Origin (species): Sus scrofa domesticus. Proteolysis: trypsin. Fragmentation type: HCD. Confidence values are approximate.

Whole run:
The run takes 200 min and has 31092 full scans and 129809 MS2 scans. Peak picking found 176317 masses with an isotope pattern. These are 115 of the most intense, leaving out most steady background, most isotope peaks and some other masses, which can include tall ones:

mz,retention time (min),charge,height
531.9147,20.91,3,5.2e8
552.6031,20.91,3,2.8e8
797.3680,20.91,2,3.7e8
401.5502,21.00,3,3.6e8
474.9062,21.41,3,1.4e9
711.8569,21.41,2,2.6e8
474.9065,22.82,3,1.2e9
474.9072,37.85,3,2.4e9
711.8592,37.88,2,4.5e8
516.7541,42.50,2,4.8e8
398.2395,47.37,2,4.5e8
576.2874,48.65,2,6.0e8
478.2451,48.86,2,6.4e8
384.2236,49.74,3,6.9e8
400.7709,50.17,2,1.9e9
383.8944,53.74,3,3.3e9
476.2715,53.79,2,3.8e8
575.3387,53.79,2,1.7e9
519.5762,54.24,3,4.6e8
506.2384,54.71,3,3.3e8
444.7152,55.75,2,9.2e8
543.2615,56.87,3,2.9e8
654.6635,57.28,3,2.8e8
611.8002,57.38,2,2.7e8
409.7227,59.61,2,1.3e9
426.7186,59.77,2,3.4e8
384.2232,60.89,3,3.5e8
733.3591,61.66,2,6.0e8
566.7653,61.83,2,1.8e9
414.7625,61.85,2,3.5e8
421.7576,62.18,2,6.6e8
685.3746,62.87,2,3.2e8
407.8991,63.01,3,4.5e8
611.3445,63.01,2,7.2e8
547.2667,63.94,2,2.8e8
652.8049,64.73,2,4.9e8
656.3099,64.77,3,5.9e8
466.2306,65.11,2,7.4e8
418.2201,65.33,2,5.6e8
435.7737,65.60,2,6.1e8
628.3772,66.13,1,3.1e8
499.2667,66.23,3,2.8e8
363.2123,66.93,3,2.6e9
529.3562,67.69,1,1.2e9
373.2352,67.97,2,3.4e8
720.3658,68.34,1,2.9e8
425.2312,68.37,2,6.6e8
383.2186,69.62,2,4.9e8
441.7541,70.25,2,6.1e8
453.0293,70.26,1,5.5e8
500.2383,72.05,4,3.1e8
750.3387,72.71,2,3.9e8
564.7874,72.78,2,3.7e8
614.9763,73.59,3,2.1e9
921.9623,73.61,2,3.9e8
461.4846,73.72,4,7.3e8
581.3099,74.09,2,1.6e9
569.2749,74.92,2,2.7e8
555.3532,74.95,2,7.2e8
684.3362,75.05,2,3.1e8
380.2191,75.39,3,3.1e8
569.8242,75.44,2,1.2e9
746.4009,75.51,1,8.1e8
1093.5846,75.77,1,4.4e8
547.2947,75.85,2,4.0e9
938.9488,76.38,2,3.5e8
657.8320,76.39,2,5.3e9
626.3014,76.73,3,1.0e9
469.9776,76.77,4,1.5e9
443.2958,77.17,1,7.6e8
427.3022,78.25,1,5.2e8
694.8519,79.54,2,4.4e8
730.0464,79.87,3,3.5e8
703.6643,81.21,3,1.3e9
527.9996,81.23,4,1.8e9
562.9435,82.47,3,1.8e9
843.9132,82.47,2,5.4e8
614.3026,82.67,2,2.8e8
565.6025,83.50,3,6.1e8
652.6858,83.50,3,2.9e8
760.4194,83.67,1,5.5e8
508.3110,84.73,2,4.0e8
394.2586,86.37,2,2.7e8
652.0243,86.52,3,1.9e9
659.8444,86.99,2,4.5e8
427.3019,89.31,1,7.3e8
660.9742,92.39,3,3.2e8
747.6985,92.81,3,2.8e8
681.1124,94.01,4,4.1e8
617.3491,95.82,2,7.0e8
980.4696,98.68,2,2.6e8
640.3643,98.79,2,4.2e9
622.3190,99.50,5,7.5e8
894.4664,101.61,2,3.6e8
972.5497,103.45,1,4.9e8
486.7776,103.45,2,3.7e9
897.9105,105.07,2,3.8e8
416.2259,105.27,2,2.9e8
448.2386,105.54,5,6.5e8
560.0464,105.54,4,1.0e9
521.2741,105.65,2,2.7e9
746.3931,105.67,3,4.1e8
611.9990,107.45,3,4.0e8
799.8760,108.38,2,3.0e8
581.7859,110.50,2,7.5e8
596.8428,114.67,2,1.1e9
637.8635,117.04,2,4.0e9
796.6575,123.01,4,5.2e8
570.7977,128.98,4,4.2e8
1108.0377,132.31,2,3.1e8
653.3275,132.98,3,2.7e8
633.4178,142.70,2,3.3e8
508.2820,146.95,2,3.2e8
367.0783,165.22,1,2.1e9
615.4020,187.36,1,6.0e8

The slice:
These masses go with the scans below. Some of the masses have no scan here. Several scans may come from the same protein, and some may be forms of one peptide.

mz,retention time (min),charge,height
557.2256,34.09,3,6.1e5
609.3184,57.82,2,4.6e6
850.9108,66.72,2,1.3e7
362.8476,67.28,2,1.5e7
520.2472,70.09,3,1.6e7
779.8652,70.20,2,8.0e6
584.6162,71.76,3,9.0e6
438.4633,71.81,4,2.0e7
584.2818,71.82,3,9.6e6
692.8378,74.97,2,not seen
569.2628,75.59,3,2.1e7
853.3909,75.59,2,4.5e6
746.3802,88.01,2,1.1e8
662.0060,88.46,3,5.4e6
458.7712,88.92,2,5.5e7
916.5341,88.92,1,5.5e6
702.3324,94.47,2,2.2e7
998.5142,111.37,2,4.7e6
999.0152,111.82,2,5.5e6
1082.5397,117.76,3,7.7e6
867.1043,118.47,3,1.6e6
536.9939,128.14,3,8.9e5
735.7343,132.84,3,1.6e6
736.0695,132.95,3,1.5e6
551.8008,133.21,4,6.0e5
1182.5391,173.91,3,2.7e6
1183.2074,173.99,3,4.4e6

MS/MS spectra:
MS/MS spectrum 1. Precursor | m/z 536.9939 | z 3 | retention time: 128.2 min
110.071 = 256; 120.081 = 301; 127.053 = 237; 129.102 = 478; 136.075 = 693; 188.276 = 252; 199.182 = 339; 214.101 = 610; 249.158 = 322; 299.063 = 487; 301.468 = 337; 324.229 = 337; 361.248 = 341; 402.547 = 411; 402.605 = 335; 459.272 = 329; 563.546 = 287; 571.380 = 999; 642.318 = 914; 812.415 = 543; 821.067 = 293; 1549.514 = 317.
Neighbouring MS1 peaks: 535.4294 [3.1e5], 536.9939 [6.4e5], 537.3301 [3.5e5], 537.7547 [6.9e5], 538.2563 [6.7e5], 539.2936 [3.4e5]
Marked peaks:
| m/z | ion |
|---|---|
| 129.10 | y1-H2O+ |
| 324.23 | internal LLP |
| 361.25 | y3+ |
| 571.38 | y5+ |
| 642.32 | b5+ |
| 812.42 | b7+ |
Possible peptides:
1. ERLNELGLLPLLTK	0.90

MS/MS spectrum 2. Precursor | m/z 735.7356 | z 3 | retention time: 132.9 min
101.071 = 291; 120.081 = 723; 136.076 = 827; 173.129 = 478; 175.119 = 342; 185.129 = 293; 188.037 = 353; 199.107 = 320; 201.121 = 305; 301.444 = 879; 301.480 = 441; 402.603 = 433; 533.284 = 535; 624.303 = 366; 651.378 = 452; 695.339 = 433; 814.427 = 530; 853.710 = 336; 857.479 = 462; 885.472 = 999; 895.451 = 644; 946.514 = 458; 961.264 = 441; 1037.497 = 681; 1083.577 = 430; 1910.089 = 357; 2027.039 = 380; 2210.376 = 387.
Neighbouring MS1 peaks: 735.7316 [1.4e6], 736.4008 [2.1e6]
Marked peaks:
| m/z | ion |
|---|---|
| 101.07 | immonium Q |
| 120.08 | immonium F |
| 136.08 | immonium Y |
| 185.13 | internal LA |
| 199.11 | internal PT |
| 533.28 | b9-H2O++ |
| 624.30 | y5+ |
| 651.38 | b5+ |
| 695.34 | y6+ |
| 814.43 | b6+ |
| 857.48 | a7+ |
| 885.47 | b7+ |
| 895.45 | y8+ |
| 1083.58 | b9+ |
Possible peptides:
1. RHPFLYAPTILSLAAQYDK isolated at M+1	0.90

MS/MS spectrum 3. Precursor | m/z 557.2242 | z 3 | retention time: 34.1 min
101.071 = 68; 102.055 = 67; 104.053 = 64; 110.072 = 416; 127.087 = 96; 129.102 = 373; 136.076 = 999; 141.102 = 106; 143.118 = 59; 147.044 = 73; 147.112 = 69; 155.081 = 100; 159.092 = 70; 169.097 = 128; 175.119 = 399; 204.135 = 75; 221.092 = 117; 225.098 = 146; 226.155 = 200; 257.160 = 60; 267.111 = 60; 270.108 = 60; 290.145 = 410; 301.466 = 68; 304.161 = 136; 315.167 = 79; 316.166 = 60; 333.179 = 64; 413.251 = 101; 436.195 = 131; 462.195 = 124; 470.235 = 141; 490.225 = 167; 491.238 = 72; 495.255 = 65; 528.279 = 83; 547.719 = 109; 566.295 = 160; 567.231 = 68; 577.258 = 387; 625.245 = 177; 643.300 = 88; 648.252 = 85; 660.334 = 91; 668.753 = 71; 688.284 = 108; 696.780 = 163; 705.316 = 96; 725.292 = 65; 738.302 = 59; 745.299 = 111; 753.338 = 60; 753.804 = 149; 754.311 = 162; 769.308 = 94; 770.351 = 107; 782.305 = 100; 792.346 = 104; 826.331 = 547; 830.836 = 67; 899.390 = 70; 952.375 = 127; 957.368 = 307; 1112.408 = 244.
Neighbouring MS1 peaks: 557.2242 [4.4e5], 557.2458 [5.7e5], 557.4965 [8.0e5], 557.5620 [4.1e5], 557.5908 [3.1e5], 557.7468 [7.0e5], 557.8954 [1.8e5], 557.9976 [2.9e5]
Marked peaks:
| m/z | ion |
|---|---|
| 101.07 | immonium Q |
| 102.06 | immonium E |
| 110.07 | immonium H |
| 136.08 | immonium Y |
| 175.12 | y1+ |
| 221.09 | b2+ |
| 225.10 | internal SH |
| 304.16 | y2+ |
| 316.17 | b3-H2O+ |
| 490.23 | y4+ |
| 577.26 | y5+ |
| 668.75 | y11++ |
| 688.28 | y6-NH3+ |
| 705.32 | y6+ |
| 725.29 | y12++ |
| 745.30 | y13-NH3++ |
| 753.80 | y13++ |
| 754.31 | y13++ 13C |
| 792.35 | y7+ |
| 952.38 | y8+ |
| 1112.41 | y9+ |
Possible peptides:
1. YGLSHC[Carbamidomethyl]C[Carbamidomethyl]SQSGEER	0.90
Another precursor seems to contribute: KGAGVDDQENWHEGK [z=3] - y1+ 147.11, y2+ 204.14, b3+ 257.16, y3+ 333.18, b5+ 413.25, y4+ 470.24, b6+ 528.28, b7+ 643.30

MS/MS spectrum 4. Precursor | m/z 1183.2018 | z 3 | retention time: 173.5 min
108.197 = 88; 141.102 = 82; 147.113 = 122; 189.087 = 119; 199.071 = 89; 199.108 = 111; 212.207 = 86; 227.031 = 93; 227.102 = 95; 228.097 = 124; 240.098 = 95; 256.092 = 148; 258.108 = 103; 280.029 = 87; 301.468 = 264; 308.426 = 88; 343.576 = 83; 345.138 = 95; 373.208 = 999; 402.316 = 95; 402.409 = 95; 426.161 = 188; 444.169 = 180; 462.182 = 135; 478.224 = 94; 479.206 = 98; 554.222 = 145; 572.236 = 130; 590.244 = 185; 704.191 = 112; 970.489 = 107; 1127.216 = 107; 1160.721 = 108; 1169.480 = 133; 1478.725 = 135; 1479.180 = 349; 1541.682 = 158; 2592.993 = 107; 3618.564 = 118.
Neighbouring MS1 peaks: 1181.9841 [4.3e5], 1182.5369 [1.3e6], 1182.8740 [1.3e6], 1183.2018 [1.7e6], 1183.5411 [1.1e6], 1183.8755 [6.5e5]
Marked peaks:
| m/z | ion |
|---|---|
| 147.11 | y1+ |
| 189.09 | b2+ |
| 199.11 | internal PE-CO |
| 227.10 | internal PE |
| 228.10 | b3-H2O+ |
| 240.10 | internal EQ-H2O |
| 258.11 | internal EQ |
| 345.14 | internal SEQ |
| 373.21 | y3+ |
| 444.17 | b5-H2O+ |
| 462.18 | b5+ |
| 572.24 | b6-H2O+ |
| 590.24 | b6+ |
| 1479.18 | y25++ |
| 1541.68 | y12+ |
Possible peptides:
1. STGSEQPAGC[Carbamidomethyl]LEN[Deamidated]QVSVFLEEIC[Carbamidomethyl]HEEEIPEK isolated at M+1	0.45
2. STGSEQPAGC[Carbamidomethyl]LENQ[Deamidated]VSVFLEEIC[Carbamidomethyl]HEEEIPEK isolated at M+1	0.10

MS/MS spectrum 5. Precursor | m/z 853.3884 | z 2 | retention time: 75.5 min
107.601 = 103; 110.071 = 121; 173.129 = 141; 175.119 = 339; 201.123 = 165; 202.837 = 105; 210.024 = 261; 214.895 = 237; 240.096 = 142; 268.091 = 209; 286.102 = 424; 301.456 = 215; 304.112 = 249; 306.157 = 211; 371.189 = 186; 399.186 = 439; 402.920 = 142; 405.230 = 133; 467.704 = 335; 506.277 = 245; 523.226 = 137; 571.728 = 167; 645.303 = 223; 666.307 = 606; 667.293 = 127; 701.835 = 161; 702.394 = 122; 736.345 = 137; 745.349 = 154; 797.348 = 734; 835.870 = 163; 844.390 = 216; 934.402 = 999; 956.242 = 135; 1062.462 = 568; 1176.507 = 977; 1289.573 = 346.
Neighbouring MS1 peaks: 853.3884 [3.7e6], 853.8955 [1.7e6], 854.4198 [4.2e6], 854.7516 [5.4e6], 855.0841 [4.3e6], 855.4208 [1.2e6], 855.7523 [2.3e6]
Marked peaks:
| m/z | ion |
|---|---|
| 110.07 | immonium H |
| 173.13 | internal SL-CO |
| 175.12 | y1+ |
| 201.12 | internal SL |
| 286.10 | b3-H2O+ |
| 304.11 | b3+ |
| 306.16 | y2+ |
| 399.19 | b4-H2O+ |
| 405.23 | y3+ |
| 467.70 | y7++ |
| 506.28 | y4+ |
| 523.23 | y8-NH3++ |
| 645.30 | y10++ |
| 666.31 | y5+ |
| 701.84 | y11++ |
| 736.35 | y12-H2O++ |
| 745.35 | y12++ |
| 797.35 | y6+ |
| 844.39 | precursor-H2O++ |
| 934.40 | y7+ |
| 1062.46 | y8+ |
| 1176.51 | y9+ |
| 1289.57 | y10+ |
Possible peptides:
1. ESSLLNQHMC[Carbamidomethyl]TVMR	0.90

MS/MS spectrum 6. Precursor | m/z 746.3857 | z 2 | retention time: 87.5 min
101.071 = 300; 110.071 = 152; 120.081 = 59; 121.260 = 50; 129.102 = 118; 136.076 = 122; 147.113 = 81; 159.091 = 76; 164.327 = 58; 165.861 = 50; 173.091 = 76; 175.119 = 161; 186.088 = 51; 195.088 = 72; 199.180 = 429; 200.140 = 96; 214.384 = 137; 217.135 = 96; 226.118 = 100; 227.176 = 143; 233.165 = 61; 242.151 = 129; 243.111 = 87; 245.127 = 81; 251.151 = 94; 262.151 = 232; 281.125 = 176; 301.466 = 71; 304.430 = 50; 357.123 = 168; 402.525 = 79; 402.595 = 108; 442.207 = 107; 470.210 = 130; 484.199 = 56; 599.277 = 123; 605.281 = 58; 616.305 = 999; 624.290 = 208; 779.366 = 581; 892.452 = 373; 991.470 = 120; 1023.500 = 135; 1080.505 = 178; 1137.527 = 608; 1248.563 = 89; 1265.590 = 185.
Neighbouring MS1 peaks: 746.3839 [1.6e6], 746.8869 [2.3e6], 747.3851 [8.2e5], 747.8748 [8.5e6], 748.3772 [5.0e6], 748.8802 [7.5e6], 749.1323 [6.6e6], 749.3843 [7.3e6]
Marked peaks:
| m/z | ion |
|---|---|
| 101.07 | immonium Q |
| 136.08 | immonium Y |
| 175.12 | y1+ |
| 186.09 | internal QG |
| 199.18 | a2+ |
| 226.12 | internal PQ |
| 227.18 | b2+ |
| 242.15 | internal LQ |
| 245.13 | y2-NH3+ |
| 262.15 | y2+ |
| 599.28 | y5-NH3+ |
| 616.31 | y5+ |
| 624.29 | y11-H2O++ |
| 779.37 | y6+ |
| 892.45 | y7+ |
| 1023.50 | y8+ |
| 1080.51 | y9+ |
| 1137.53 | y10+ |
| 1248.56 | y11-NH3+ |
| 1265.59 | y11+ |
Possible peptides:
1. LLQGGMLYPQESR	0.99

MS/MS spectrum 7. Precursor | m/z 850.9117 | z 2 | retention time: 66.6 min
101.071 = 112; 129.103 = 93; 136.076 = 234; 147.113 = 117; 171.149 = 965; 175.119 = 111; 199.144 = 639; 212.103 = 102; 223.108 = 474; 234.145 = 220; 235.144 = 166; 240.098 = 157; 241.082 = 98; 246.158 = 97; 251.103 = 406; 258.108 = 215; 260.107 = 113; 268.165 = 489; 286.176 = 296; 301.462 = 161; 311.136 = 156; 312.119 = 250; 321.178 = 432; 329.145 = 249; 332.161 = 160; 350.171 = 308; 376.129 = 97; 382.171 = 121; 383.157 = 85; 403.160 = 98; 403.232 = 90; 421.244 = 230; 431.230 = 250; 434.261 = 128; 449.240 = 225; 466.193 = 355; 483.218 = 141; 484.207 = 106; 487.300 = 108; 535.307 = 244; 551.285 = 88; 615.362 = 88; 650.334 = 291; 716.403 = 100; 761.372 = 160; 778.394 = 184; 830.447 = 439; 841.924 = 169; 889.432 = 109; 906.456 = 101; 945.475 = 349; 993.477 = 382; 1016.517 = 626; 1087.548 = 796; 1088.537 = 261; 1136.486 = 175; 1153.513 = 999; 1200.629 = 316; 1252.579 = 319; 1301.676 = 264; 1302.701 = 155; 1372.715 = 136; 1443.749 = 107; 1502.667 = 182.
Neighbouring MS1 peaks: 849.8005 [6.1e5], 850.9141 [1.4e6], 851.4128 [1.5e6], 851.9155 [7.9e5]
Marked peaks:
| m/z | ion |
|---|---|
| 101.07 | immonium Q |
| 129.10 | y1-H2O+ |
| 136.08 | immonium Y |
| 147.11 | y1+ |
| 171.15 | a2+ |
| 199.14 | b2+ |
| 223.11 | internal SY-CO |
| 234.15 | y2+ |
| 251.10 | internal SY |
| 260.11 | internal VC[Carbamidomethyl] |
| 268.17 | b3-H2O+ |
| 286.18 | b3+ |
| 321.18 | y3+ |
| 332.16 | internal VSY-H2O |
| 350.17 | internal VSY |
| 376.13 | internal C[Carbamidomethyl]SQ |
| 421.24 | a4+ |
| 431.23 | b4-H2O+ |
| 434.26 | y4+ |
| 449.24 | b4+ |
| 535.31 | y5+ |
| 650.33 | y6+ |
| 761.37 | y7-NH3+ |
| 778.39 | y7+ |
| 889.43 | y8-NH3+ |
| 906.46 | y8+ |
| 993.48 | y9+ |
| 1136.49 | y10-NH3+ |
| 1153.51 | y10+ |
| 1252.58 | y11+ |
| 1502.67 | y13+ |
Possible peptides:
1. VVSYVC[Carbamidomethyl]SQQDTLSSK	0.99

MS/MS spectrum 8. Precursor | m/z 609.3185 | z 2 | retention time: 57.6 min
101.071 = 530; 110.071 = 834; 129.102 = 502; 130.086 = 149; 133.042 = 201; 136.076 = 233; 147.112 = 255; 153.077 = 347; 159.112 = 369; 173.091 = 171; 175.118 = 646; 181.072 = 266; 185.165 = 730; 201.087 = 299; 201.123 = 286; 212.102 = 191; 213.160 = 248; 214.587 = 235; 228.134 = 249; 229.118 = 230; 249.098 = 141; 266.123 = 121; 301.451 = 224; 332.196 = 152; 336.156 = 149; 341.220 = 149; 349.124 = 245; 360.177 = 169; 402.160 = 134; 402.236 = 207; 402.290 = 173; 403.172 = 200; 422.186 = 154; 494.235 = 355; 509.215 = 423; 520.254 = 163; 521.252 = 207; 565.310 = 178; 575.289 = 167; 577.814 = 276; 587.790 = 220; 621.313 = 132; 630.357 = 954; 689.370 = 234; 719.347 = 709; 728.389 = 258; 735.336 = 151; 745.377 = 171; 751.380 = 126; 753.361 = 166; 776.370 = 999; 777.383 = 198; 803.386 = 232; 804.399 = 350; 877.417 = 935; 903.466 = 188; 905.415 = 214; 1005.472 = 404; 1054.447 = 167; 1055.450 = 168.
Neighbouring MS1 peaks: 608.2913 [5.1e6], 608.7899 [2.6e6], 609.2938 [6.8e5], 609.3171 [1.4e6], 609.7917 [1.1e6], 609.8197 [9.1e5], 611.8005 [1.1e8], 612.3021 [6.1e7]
Marked peaks:
| m/z | ion |
|---|---|
| 101.07 | immonium Q |
| 133.04 | immonium C(cam) |
| 175.12 | y1+ |
| 185.17 | a2+ |
| 213.16 | b2+ |
| 341.22 | b3+ |
| 360.18 | y6++ |
| 422.19 | y3+ |
| 494.24 | y9-H2O++ |
| 509.22 | y4+ |
| 719.35 | y6+ |
| 776.37 | y7+ |
| 877.42 | y8+ |
| 1005.47 | y9+ |
Possible peptides:
1. LVQTGPLSSC[Carbamidomethyl]R	0.99

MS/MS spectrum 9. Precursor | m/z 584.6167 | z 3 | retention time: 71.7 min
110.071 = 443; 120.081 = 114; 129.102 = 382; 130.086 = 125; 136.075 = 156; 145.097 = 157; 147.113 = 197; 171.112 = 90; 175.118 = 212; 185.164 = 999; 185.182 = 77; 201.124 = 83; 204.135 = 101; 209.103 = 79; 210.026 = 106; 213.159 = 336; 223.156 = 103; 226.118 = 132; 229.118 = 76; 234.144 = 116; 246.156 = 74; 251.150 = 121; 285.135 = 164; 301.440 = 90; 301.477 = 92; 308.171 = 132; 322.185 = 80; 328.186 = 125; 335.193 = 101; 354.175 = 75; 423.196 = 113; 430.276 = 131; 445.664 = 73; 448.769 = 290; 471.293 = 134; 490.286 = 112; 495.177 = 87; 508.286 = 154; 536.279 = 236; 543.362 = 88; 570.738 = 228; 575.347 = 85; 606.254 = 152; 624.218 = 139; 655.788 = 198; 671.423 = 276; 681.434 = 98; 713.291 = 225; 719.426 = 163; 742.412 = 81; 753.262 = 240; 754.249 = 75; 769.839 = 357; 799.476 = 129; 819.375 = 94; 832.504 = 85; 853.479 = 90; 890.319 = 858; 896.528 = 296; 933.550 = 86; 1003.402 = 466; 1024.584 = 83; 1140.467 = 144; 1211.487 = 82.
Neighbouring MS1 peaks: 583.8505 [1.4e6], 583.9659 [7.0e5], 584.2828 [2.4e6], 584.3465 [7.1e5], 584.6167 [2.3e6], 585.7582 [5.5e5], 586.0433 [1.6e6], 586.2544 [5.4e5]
Marked peaks:
| m/z | ion |
|---|---|
| 110.07 | immonium H |
| 171.11 | internal VA |
| 175.12 | y1+ |
| 185.16 | a2+ |
| 201.12 | internal LD-CO |
| 209.10 | internal AH |
| 213.16 | b2+ |
| 223.16 | internal HI-CO |
| 229.12 | internal LD |
| 251.15 | internal HI |
| 308.17 | internal VAH |
| 322.19 | internal AHI |
| 328.19 | internal VLD |
| 423.20 | internal DVAH |
| 445.66 | y6++ |
| 495.18 | y3+ |
| 570.74 | y8++ |
| 606.25 | y9++ |
| 624.22 | y4+ |
| 655.79 | y10++ |
| 713.29 | y11++ |
| 753.26 | y5+ |
| 769.84 | y12++ |
| 819.38 | y13++ |
| 890.32 | y6+ |
| 1003.40 | y7+ |
| 1140.47 | y8+ |
| 1211.49 | y9+ |
Possible peptides:
1. LVLDVAHIHEEC[Carbamidomethyl]C[Carbamidomethyl]R isolated at M+1	0.99

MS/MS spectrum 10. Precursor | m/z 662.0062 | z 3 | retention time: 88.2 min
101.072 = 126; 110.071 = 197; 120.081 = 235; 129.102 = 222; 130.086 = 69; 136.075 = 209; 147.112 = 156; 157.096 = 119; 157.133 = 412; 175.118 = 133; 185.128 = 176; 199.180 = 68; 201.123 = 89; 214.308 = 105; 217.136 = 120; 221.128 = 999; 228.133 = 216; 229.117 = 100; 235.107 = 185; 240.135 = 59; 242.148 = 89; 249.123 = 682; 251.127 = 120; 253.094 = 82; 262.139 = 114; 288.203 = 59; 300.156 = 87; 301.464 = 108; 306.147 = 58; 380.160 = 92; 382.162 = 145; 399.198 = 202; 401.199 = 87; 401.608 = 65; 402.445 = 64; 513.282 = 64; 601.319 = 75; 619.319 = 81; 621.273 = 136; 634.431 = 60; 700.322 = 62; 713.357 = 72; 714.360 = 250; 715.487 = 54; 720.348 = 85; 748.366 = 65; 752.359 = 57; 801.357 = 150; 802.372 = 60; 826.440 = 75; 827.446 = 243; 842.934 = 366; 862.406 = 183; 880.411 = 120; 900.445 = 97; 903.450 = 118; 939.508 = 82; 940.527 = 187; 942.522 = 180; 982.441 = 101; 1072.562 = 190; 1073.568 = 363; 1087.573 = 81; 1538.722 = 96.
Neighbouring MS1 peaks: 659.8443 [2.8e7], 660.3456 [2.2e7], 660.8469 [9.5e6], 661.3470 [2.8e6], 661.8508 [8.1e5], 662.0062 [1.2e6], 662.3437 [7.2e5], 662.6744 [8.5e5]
Marked peaks:
| m/z | ion |
|---|---|
| 120.08 | immonium F |
| 129.10 | y1-H2O+ |
| 130.09 | y1-NH3+ |
| 136.08 | immonium Y |
| 147.11 | y1+ |
| 157.13 | a2+ |
| 185.13 | b2+ |
| 300.16 | b3+ |
| 700.32 | y6+ |
| 801.36 | y7+ |
| 842.93 | y15++ |
| 900.45 | y8+ |
Possible peptides:
1. ALDPSRPVTFVTSSSYEK	0.90

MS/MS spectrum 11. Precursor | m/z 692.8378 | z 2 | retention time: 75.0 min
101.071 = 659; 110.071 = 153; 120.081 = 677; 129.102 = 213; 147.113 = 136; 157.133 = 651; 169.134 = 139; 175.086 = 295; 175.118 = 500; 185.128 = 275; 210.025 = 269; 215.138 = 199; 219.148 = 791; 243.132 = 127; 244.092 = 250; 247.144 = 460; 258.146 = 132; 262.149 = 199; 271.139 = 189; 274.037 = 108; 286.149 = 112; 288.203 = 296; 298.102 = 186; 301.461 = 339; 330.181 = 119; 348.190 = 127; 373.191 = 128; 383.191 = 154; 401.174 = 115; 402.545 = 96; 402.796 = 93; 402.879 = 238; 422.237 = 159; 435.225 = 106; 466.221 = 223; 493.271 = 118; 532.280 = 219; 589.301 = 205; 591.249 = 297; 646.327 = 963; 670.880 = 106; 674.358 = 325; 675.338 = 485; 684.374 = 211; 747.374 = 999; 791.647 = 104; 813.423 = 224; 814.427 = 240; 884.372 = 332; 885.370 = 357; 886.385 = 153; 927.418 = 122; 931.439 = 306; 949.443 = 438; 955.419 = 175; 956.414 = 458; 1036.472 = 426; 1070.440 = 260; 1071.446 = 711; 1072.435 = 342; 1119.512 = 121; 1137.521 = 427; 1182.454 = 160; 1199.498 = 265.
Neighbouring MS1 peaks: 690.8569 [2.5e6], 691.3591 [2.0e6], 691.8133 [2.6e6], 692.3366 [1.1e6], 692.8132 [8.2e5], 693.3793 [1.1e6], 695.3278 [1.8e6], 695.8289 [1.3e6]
Marked peaks:
| m/z | ion |
|---|---|
| 101.07 | immonium Q |
| 120.08 | immonium F |
| 175.12 | y1+ |
| 219.15 | a2+ |
| 247.14 | b2+ |
| 288.20 | y2+ |
| 330.18 | b3-H2O+ |
| 348.19 | b3+ |
| 435.23 | b4+ |
| 949.44 | y7+ |
| 1036.47 | y8+ |
| 1119.51 | y9-H2O+ |
| 1137.52 | y9+ |
Possible peptides:
1. FVTSC[Carbamidomethyl]RC[Carbamidomethyl]GQLR isolated at M+1	0.98

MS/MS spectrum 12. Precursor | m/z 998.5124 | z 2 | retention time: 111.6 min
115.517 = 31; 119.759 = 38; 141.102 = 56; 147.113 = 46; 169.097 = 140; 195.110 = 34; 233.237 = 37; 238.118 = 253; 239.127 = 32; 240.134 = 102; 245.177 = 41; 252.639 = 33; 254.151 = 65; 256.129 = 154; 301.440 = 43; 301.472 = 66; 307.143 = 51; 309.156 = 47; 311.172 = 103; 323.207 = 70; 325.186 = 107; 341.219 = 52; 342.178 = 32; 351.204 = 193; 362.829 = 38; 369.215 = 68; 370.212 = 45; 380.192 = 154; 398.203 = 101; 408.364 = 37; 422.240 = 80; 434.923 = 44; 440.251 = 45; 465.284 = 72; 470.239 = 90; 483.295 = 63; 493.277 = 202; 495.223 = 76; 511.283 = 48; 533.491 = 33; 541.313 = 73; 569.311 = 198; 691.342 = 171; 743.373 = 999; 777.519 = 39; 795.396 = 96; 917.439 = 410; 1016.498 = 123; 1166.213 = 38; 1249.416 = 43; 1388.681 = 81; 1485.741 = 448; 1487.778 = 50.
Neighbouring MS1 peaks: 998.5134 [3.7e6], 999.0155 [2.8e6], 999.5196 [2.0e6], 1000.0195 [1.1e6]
Marked peaks:
| m/z | ion |
|---|---|
| 141.10 | internal AP-CO |
| 147.11 | y1+ |
| 169.10 | internal AP |
| 238.12 | internal PAS-H2O |
| 240.13 | b3+ |
| 256.13 | internal PAS |
| 307.14 | y2+ |
| 311.17 | b4+ |
| 325.19 | internal QVP |
| 342.18 | internal PPF |
| 369.22 | internal PASI |
| 380.19 | b5-H2O+ |
| 398.20 | b5+ |
| 470.24 | internal PPFQ |
| 483.30 | a6+ |
| 493.28 | b6-H2O+ |
| 495.22 | y4+ |
| 511.28 | b6+ |
| 569.31 | internal PPFQV |
| 691.34 | y6+ |
| 743.37 | y13++ |
| 917.44 | y8+ |
| 1016.50 | y9+ |
| 1388.68 | y12+ |
| 1485.74 | y13+ |
Possible peptides:
1. AAPASIPPFQVPEPVTSC[Carbamidomethyl]K	0.99

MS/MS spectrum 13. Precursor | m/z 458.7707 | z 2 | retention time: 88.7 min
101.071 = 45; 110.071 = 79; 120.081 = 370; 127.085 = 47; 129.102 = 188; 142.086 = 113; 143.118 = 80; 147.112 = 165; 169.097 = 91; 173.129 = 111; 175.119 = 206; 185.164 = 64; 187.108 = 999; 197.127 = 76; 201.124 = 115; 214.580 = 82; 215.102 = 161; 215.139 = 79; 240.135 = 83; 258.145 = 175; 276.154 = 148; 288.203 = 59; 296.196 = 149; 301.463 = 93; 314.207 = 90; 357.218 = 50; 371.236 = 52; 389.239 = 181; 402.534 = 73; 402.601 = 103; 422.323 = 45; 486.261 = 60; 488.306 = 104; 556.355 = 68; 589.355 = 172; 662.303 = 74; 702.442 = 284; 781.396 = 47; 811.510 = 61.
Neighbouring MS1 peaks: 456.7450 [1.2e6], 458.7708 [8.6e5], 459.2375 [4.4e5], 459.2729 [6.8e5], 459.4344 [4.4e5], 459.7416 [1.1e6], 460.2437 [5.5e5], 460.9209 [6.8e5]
Marked peaks:
| m/z | ion |
|---|---|
| 129.10 | y1-H2O+ |
| 147.11 | y1+ |
| 173.13 | internal TV-CO |
| 187.11 | a2+ |
| 197.13 | internal LT-H2O |
| 201.12 | internal TV |
| 215.10 | b2+ |
| 215.14 | internal LT |
| 258.15 | y2-H2O+ |
| 276.15 | y2+ |
| 296.20 | internal VLT-H2O |
| 314.21 | internal VLT |
| 389.24 | y3+ |
| 488.31 | y4+ |
| 589.36 | y5+ |
| 702.44 | y6+ |
Possible peptides:
1. DVLTVIEK	0.99

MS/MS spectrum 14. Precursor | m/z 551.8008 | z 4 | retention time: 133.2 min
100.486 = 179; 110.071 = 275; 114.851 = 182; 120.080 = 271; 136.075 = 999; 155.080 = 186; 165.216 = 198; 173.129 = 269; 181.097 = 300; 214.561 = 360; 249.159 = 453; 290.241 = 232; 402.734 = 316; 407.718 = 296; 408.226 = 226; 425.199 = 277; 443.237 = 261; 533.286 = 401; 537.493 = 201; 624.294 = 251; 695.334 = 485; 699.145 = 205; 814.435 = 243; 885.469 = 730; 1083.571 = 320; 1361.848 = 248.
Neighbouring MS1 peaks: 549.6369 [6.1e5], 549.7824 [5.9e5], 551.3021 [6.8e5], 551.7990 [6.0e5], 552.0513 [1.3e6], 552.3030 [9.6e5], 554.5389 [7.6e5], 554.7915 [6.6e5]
Marked peaks:
| m/z | ion |
|---|---|
| 110.07 | immonium H |
| 120.08 | immonium F |
| 136.08 | immonium Y |
| 407.72 | b6++ |
| 425.20 | y3+ |
| 443.24 | b7++ |
| 533.29 | b9-H2O++ |
| 624.29 | y5+ |
| 695.33 | y6+ |
| 814.44 | b6+ |
| 885.47 | b7+ |
| 1083.57 | b9+ |
Possible peptides:
1. RHPFLYAPTILSLAAQYDK	0.90

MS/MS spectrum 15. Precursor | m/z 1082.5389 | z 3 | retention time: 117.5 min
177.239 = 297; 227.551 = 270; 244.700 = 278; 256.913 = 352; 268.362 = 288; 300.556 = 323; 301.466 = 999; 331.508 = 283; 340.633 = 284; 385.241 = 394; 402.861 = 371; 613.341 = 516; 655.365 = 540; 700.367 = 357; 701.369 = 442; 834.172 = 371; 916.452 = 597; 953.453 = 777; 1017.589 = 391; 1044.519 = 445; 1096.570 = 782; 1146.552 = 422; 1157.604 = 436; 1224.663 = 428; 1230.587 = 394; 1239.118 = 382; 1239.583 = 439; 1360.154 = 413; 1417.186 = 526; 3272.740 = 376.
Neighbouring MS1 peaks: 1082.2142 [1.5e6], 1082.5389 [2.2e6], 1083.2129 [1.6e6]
Marked peaks:
| m/z | ion |
|---|---|
| 613.34 | y5+ |
| 655.37 | b6+ |
| 700.37 | y6+ |
| 953.45 | y17++ |
| 1096.57 | y10+ |
| 1146.55 | y20++ |
| 1224.66 | y11+ |
| 1230.59 | y22-H2O++ |
| 1239.58 | y22++ |
| 1417.19 | y25++ |
Possible peptides:
1. LPTTLELGQ[Deamidated]C[Carbamidomethyl]IIHAENDDKPEGLSPNLNR	0.90

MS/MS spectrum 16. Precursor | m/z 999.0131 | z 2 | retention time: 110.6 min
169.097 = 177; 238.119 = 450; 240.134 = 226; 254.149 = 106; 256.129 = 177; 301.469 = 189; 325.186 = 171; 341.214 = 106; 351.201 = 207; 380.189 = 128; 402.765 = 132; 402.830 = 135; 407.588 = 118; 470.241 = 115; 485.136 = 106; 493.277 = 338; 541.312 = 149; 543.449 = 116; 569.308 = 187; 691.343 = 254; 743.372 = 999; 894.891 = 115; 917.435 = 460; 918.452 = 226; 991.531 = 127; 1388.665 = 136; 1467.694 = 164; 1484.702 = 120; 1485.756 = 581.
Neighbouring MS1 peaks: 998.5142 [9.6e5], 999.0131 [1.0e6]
Marked peaks:
| m/z | ion |
|---|---|
| 169.10 | internal AP |
| 238.12 | internal PAS-H2O |
| 240.13 | b3+ |
| 256.13 | internal PAS |
| 325.19 | internal QVP |
| 380.19 | b5-H2O+ |
| 470.24 | internal PPFQ |
| 493.28 | b6-H2O+ |
| 569.31 | internal PPFQV |
| 691.34 | y6+ |
| 743.37 | y13++ |
| 917.44 | y8+ |
| 1388.67 | y12+ |
| 1485.76 | y13+ |
Possible peptides:
1. AAPASIPPFQVPEPVTSC[Carbamidomethyl]K isolated at M+1	0.90

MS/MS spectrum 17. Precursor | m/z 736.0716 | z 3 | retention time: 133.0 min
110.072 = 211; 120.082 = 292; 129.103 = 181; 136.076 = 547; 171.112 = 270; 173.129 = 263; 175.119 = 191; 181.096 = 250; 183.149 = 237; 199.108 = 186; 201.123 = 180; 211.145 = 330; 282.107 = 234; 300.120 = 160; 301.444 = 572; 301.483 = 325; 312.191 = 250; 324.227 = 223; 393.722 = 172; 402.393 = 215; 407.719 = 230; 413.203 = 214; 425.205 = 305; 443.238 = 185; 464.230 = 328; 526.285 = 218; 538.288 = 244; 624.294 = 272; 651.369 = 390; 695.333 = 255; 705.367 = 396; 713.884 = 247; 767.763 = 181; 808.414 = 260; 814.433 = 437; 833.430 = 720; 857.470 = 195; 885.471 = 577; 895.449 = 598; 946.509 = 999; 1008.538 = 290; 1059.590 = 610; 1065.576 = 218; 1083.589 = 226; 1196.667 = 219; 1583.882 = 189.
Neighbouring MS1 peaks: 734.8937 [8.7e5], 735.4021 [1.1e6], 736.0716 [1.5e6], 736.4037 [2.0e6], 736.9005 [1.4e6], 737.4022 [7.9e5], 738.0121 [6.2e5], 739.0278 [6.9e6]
Marked peaks:
| m/z | ion |
|---|---|
| 110.07 | immonium H |
| 120.08 | immonium F |
| 129.10 | y1-H2O+ |
| 136.08 | immonium Y |
| 171.11 | internal PT-CO |
| 173.13 | internal LS-CO |
| 181.10 | internal PT-H2O |
| 199.11 | internal PT |
| 201.12 | internal LS |
| 312.19 | internal PTI |
| 407.72 | b6++ |
| 425.21 | y3+ |
| 443.24 | b7++ |
| 538.29 | b4+ |
| 624.29 | y5+ |
| 651.37 | b5+ |
| 695.33 | y6+ |
| 808.41 | y7+ |
| 814.43 | b6+ |
| 857.47 | a7+ |
| 885.47 | b7+ |
| 895.45 | y8+ |
| 1008.54 | y9+ |
| 1065.58 | b9-H2O+ |
| 1083.59 | b9+ |
| 1196.67 | b10+ |
Possible peptides:
1. RHPFLYAPTILSLAAQYDK isolated at M+2	0.99

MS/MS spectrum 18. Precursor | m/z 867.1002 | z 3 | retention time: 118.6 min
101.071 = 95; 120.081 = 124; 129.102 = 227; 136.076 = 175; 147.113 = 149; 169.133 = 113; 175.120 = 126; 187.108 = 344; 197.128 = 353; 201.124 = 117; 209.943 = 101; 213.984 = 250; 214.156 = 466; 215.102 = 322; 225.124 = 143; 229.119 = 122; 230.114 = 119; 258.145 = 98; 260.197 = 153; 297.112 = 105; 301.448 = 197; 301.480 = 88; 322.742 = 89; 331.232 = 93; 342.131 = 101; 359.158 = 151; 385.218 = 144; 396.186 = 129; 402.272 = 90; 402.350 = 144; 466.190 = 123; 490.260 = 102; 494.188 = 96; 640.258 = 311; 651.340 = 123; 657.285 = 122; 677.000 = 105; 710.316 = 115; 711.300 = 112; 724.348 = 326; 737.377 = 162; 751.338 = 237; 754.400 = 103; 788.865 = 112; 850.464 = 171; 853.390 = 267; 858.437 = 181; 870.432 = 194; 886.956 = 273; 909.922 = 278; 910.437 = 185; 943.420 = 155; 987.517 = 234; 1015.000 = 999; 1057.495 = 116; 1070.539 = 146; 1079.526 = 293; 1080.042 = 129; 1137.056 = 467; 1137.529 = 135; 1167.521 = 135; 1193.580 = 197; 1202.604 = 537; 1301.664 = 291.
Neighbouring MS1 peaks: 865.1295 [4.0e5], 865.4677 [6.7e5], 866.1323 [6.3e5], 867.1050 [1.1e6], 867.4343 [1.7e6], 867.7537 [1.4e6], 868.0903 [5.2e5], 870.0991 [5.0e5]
Marked peaks:
| m/z | ion |
|---|---|
| 101.07 | a1+ |
| 129.10 | y1-H2O+ |
| 136.08 | immonium Y |
| 147.11 | y1+ |
| 214.16 | a2+ |
| 225.12 | b2-NH3+ |
| 260.20 | y2+ |
| 331.23 | y3+ |
| 396.19 | b4-H2O+ |
| 640.26 | b6-NH3+ |
| 651.34 | y12++ |
| 657.29 | b6+ |
| 710.32 | b7-H2O+ |
| 711.30 | b7-NH3+ |
| 737.38 | y6+ |
| 850.46 | y7+ |
| 886.96 | y16++ |
| 910.44 | b9-H2O+ |
| 987.52 | y8+ |
| 1167.52 | b11-H2O+ |
| 1202.60 | y11+ |
| 1301.66 | y12+ |
Possible peptides:
1. QLGDNEAVTQEIVGSAHLENYALK	0.90

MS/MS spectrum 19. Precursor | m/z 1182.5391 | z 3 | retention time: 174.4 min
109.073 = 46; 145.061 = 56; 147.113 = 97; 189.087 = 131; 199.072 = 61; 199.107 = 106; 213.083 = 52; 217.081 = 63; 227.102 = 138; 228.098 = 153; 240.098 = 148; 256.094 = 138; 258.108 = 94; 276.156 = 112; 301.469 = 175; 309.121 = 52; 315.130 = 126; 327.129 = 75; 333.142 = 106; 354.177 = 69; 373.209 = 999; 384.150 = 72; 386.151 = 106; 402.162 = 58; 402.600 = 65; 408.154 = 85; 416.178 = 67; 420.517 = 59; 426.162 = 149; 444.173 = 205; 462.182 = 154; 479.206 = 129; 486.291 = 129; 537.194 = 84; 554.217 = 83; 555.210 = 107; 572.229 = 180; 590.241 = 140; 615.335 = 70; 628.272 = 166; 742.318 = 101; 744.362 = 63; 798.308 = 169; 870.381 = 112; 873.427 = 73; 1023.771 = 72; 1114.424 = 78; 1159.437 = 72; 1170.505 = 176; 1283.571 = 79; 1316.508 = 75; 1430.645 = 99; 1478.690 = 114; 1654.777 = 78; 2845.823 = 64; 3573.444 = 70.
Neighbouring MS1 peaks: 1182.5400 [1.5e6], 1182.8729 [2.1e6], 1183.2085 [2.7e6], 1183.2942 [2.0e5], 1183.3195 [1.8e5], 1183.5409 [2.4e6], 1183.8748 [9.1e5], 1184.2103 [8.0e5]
Marked peaks:
| m/z | ion |
|---|---|
| 145.06 | internal GS |
| 147.11 | y1+ |
| 189.09 | b2+ |
| 199.07 | internal SE-H2O |
| 199.11 | internal PE-CO |
| 217.08 | internal SE |
| 227.10 | internal PE |
| 228.10 | b3-H2O+ |
| 240.10 | internal EQ-H2O |
| 258.11 | internal EQ |
| 276.16 | y2+ |
| 315.13 | b4-H2O+ |
| 333.14 | b4+ |
| 354.18 | internal QPAG |
| 373.21 | y3+ |
| 386.15 | internal PAGC[Carbamidomethyl] |
| 402.16 | internal GSEQ |
| 444.17 | b5-H2O+ |
| 462.18 | b5+ |
| 486.29 | y4+ |
| 572.23 | b6-H2O+ |
| 590.24 | b6+ |
| 615.34 | y5+ |
| 628.27 | internal PAGC[Carbamidomethyl]LE |
| 873.43 | y7+ |
| 1170.51 | y9+ |
| 1478.69 | y25++ |
| 1654.78 | y13+ |
Possible peptides:
1. STGSEQPAGC[Carbamidomethyl]LENQVSVFLEEIC[Carbamidomethyl]HEEEIPEK	0.90

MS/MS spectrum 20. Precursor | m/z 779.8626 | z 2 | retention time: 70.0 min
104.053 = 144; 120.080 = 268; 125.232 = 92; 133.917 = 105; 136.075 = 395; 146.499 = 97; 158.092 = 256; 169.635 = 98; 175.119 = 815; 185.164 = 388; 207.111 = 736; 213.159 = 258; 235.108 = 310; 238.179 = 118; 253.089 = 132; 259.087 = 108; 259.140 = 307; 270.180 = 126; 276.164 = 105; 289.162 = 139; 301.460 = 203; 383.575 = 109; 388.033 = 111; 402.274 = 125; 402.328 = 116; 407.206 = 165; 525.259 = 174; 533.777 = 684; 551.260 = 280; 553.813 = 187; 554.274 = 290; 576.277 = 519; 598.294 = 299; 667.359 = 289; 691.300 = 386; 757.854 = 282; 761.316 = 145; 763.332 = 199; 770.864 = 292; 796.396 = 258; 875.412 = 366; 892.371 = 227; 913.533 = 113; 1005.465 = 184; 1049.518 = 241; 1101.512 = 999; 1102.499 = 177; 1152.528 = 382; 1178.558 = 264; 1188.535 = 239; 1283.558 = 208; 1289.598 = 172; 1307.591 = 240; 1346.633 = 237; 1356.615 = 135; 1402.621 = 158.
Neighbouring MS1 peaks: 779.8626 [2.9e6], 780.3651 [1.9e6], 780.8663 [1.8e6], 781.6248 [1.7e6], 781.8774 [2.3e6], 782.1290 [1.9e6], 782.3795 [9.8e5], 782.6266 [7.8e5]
Marked peaks:
| m/z | ion |
|---|---|
| 104.05 | immonium M |
| 120.08 | immonium F |
| 136.08 | immonium Y |
| 158.09 | y1-NH3+ |
| 175.12 | y1+ |
| 207.11 | a2+ |
| 235.11 | b2+ |
| 259.14 | y2-NH3+ |
| 276.16 | y2+ |
| 407.21 | y3+ |
| 525.26 | y8-NH3++ |
| 533.78 | y8++ |
| 554.27 | y4+ |
| 598.29 | y9++ |
| 667.36 | y5+ |
| 763.33 | b6+ |
| 770.86 | precursor-H2O++ |
| 796.40 | y6+ |
| 892.37 | b7+ |
| 1005.47 | b8+ |
| 1049.52 | y8-NH3+ |
| 1152.53 | b9+ |
| 1178.56 | y9-NH3+ |
| 1283.56 | b10+ |
| 1307.59 | y10-NH3+ |
Possible peptides:
1. AYEENRELFMTR	0.90

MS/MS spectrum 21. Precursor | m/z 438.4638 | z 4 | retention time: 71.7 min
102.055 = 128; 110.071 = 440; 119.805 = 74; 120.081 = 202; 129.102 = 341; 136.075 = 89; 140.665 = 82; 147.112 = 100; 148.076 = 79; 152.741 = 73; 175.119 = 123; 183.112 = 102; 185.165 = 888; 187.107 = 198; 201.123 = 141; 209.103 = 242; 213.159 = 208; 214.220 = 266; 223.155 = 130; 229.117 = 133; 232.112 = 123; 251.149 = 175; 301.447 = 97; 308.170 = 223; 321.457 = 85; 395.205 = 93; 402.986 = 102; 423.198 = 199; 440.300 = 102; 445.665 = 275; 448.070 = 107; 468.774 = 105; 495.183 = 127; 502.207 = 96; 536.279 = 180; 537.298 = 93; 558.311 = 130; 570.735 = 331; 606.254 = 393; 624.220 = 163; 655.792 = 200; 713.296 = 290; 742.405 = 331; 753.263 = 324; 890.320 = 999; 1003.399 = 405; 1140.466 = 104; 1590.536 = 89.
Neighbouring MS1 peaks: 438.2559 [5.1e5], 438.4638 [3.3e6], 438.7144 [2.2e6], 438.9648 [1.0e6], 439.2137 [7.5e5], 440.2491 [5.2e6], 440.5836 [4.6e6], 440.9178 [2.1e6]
Marked peaks:
| m/z | ion |
|---|---|
| 102.06 | immonium E |
| 110.07 | immonium H |
| 175.12 | y1+ |
| 185.17 | a2+ |
| 201.12 | internal LD-CO |
| 209.10 | internal AH |
| 213.16 | b2+ |
| 223.16 | internal HI-CO |
| 229.12 | internal LD |
| 251.15 | internal HI |
| 308.17 | internal VAH |
| 423.20 | internal DVAH |
| 445.67 | y6++ |
| 495.18 | y3+ |
| 502.21 | y7++ |
| 570.74 | y8++ |
| 606.25 | y9++ |
| 624.22 | y4+ |
| 655.79 | y10++ |
| 713.30 | y11++ |
| 753.26 | y5+ |
| 890.32 | y6+ |
| 1003.40 | y7+ |
| 1140.47 | y8+ |
Possible peptides:
1. LVLDVAHIHEEC[Carbamidomethyl]C[Carbamidomethyl]R	0.99

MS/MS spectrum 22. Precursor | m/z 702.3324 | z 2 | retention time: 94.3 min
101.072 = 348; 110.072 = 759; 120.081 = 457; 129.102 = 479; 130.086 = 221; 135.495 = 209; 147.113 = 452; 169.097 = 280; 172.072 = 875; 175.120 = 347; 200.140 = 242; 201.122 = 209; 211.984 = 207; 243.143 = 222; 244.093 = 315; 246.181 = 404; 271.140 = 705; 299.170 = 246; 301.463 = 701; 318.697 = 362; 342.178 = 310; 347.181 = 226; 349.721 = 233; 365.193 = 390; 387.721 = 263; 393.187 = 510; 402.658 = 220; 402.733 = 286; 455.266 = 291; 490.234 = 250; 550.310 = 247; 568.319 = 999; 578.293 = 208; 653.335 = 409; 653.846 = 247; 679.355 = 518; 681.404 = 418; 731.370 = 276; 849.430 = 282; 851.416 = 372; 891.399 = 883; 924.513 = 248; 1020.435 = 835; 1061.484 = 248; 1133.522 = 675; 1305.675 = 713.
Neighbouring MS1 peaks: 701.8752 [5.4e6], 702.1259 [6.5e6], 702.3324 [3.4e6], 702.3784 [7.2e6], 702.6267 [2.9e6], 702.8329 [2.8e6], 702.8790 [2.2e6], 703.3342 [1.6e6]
Marked peaks:
| m/z | ion |
|---|---|
| 101.07 | immonium Q |
| 172.07 | b2+ |
| 175.12 | y1+ |
| 243.14 | a3+ |
| 271.14 | b3+ |
| 490.23 | y4+ |
| 731.37 | y6+ |
| 891.40 | y7+ |
| 1020.44 | y8+ |
| 1133.52 | y9+ |
Possible peptides:
1. GNVLEC[Carbamidomethyl]LQDAER	0.99

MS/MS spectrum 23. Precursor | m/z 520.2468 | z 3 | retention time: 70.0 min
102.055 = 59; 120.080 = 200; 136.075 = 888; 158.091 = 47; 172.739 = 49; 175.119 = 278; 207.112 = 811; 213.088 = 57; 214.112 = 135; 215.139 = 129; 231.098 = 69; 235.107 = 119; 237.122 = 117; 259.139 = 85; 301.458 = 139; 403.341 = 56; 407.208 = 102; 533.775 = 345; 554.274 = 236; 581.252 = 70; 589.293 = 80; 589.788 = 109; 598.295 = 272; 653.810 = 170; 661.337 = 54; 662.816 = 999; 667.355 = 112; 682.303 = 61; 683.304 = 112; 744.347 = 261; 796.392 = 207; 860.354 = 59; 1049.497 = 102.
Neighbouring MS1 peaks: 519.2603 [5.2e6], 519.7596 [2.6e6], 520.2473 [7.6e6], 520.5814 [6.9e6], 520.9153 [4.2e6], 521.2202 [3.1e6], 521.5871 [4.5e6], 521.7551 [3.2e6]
Same neutral mass as scan 20, at another charge and at about the same time. Shared peaks include that scan's b2+, y1+, y3+, y4+, y5+, y6+, y8++ and y9++.
Marked peaks:
| m/z | ion |
|---|---|
| 102.06 | immonium E |
| 120.08 | immonium F |
| 136.08 | immonium Y |
| 158.09 | y1-NH3+ |
| 175.12 | y1+ |
| 207.11 | a2+ |
| 235.11 | b2+ |
| 259.14 | y2-NH3+ |
| 407.21 | y3+ |
| 533.78 | y8++ |
| 554.27 | y4+ |
| 589.29 | y9-H2O++ |
| 589.79 | y9-NH3++ |
| 598.30 | y9++ |
| 653.81 | y10-H2O++ |
| 662.82 | y10++ |
| 667.36 | y5+ |
| 744.35 | y11++ |
| 796.39 | y6+ |
Possible peptides:
1. AYEENRELFMTR	0.99

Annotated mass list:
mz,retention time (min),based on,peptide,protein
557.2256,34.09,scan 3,YGLSHC[Carbamidomethyl]C[Carbamidomethyl]SQSGEER,AFP
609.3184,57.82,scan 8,LVQTGPLSSC[Carbamidomethyl]R,GUSB
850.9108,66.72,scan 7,VVSYVC[Carbamidomethyl]SQQDTLSSK,AFP
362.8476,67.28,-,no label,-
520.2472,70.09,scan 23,AYEENRELFMTR,AFP
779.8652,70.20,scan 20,AYEENRELFMTR,AFP
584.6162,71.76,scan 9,LVLDVAHIHEEC[Carbamidomethyl]C[Carbamidomethyl]R isolated at M+1,AFP
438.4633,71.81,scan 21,LVLDVAHIHEEC[Carbamidomethyl]C[Carbamidomethyl]R,AFP
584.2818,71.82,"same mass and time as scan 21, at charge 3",LVLDVAHIHEEC[Carbamidomethyl]C[Carbamidomethyl]R,AFP
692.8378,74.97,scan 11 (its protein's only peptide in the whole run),FVTSC[Carbamidomethyl]RC[Carbamidomethyl]GQLR isolated at M+1,GB1/RHD3-type G domain-containing protein (A0A8D0RZ63) (rests on one peptide)
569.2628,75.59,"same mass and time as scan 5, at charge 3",ESSLLNQHMC[Carbamidomethyl]TVMR,AFP
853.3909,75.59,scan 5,ESSLLNQHMC[Carbamidomethyl]TVMR,AFP
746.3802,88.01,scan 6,LLQGGMLYPQESR,GUSB
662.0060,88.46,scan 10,ALDPSRPVTFVTSSSYEK,GUSB
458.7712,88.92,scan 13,DVLTVIEK,AFP
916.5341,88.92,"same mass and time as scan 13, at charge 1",DVLTVIEK,AFP
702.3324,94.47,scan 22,GNVLEC[Carbamidomethyl]LQDAER,AFP
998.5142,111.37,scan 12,AAPASIPPFQVPEPVTSC[Carbamidomethyl]K,AFP
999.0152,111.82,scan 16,AAPASIPPFQVPEPVTSC[Carbamidomethyl]K isolated at M+1,AFP
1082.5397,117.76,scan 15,LPTTLELGQ[Deamidated]C[Carbamidomethyl]IIHAENDDKPEGLSPNLNR,AFP
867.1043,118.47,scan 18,QLGDNEAVTQEIVGSAHLENYALK,VTA1
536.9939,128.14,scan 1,ERLNELGLLPLLTK,SMUG1
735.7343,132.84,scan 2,RHPFLYAPTILSLAAQYDK isolated at M+1,AFP
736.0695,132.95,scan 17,RHPFLYAPTILSLAAQYDK isolated at M+2,AFP
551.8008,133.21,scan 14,RHPFLYAPTILSLAAQYDK,AFP
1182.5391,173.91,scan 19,STGSEQPAGC[Carbamidomethyl]LENQVSVFLEEIC[Carbamidomethyl]HEEEIPEK,AFP
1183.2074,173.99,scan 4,STGSEQPAGC[Carbamidomethyl]LEN[Deamidated]QVSVFLEEIC[Carbamidomethyl]HEEEIPEK isolated at M+1 (only a guess),"AFP, if the peptide is right"

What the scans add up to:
- Scans 2, 3, 5, 7, 9, 12, 13, 14, 15, 16, 17, 19, 20, 21, 22 and 23: 11 peptides of Alpha-fetoprotein (AFP, Q8MJ76). These scans cover residues 69-121, 131-161, 169-187, 215-228, 258-298 and 305-333 of its 610 residues. Scan 4 may belong here too.
- Scans 6, 8 and 10: 3 peptides of Beta-glucuronidase (GUSB, Q4FAT7). These scans cover residues 23-35, 157-167 and 472-489 of its 652 residues.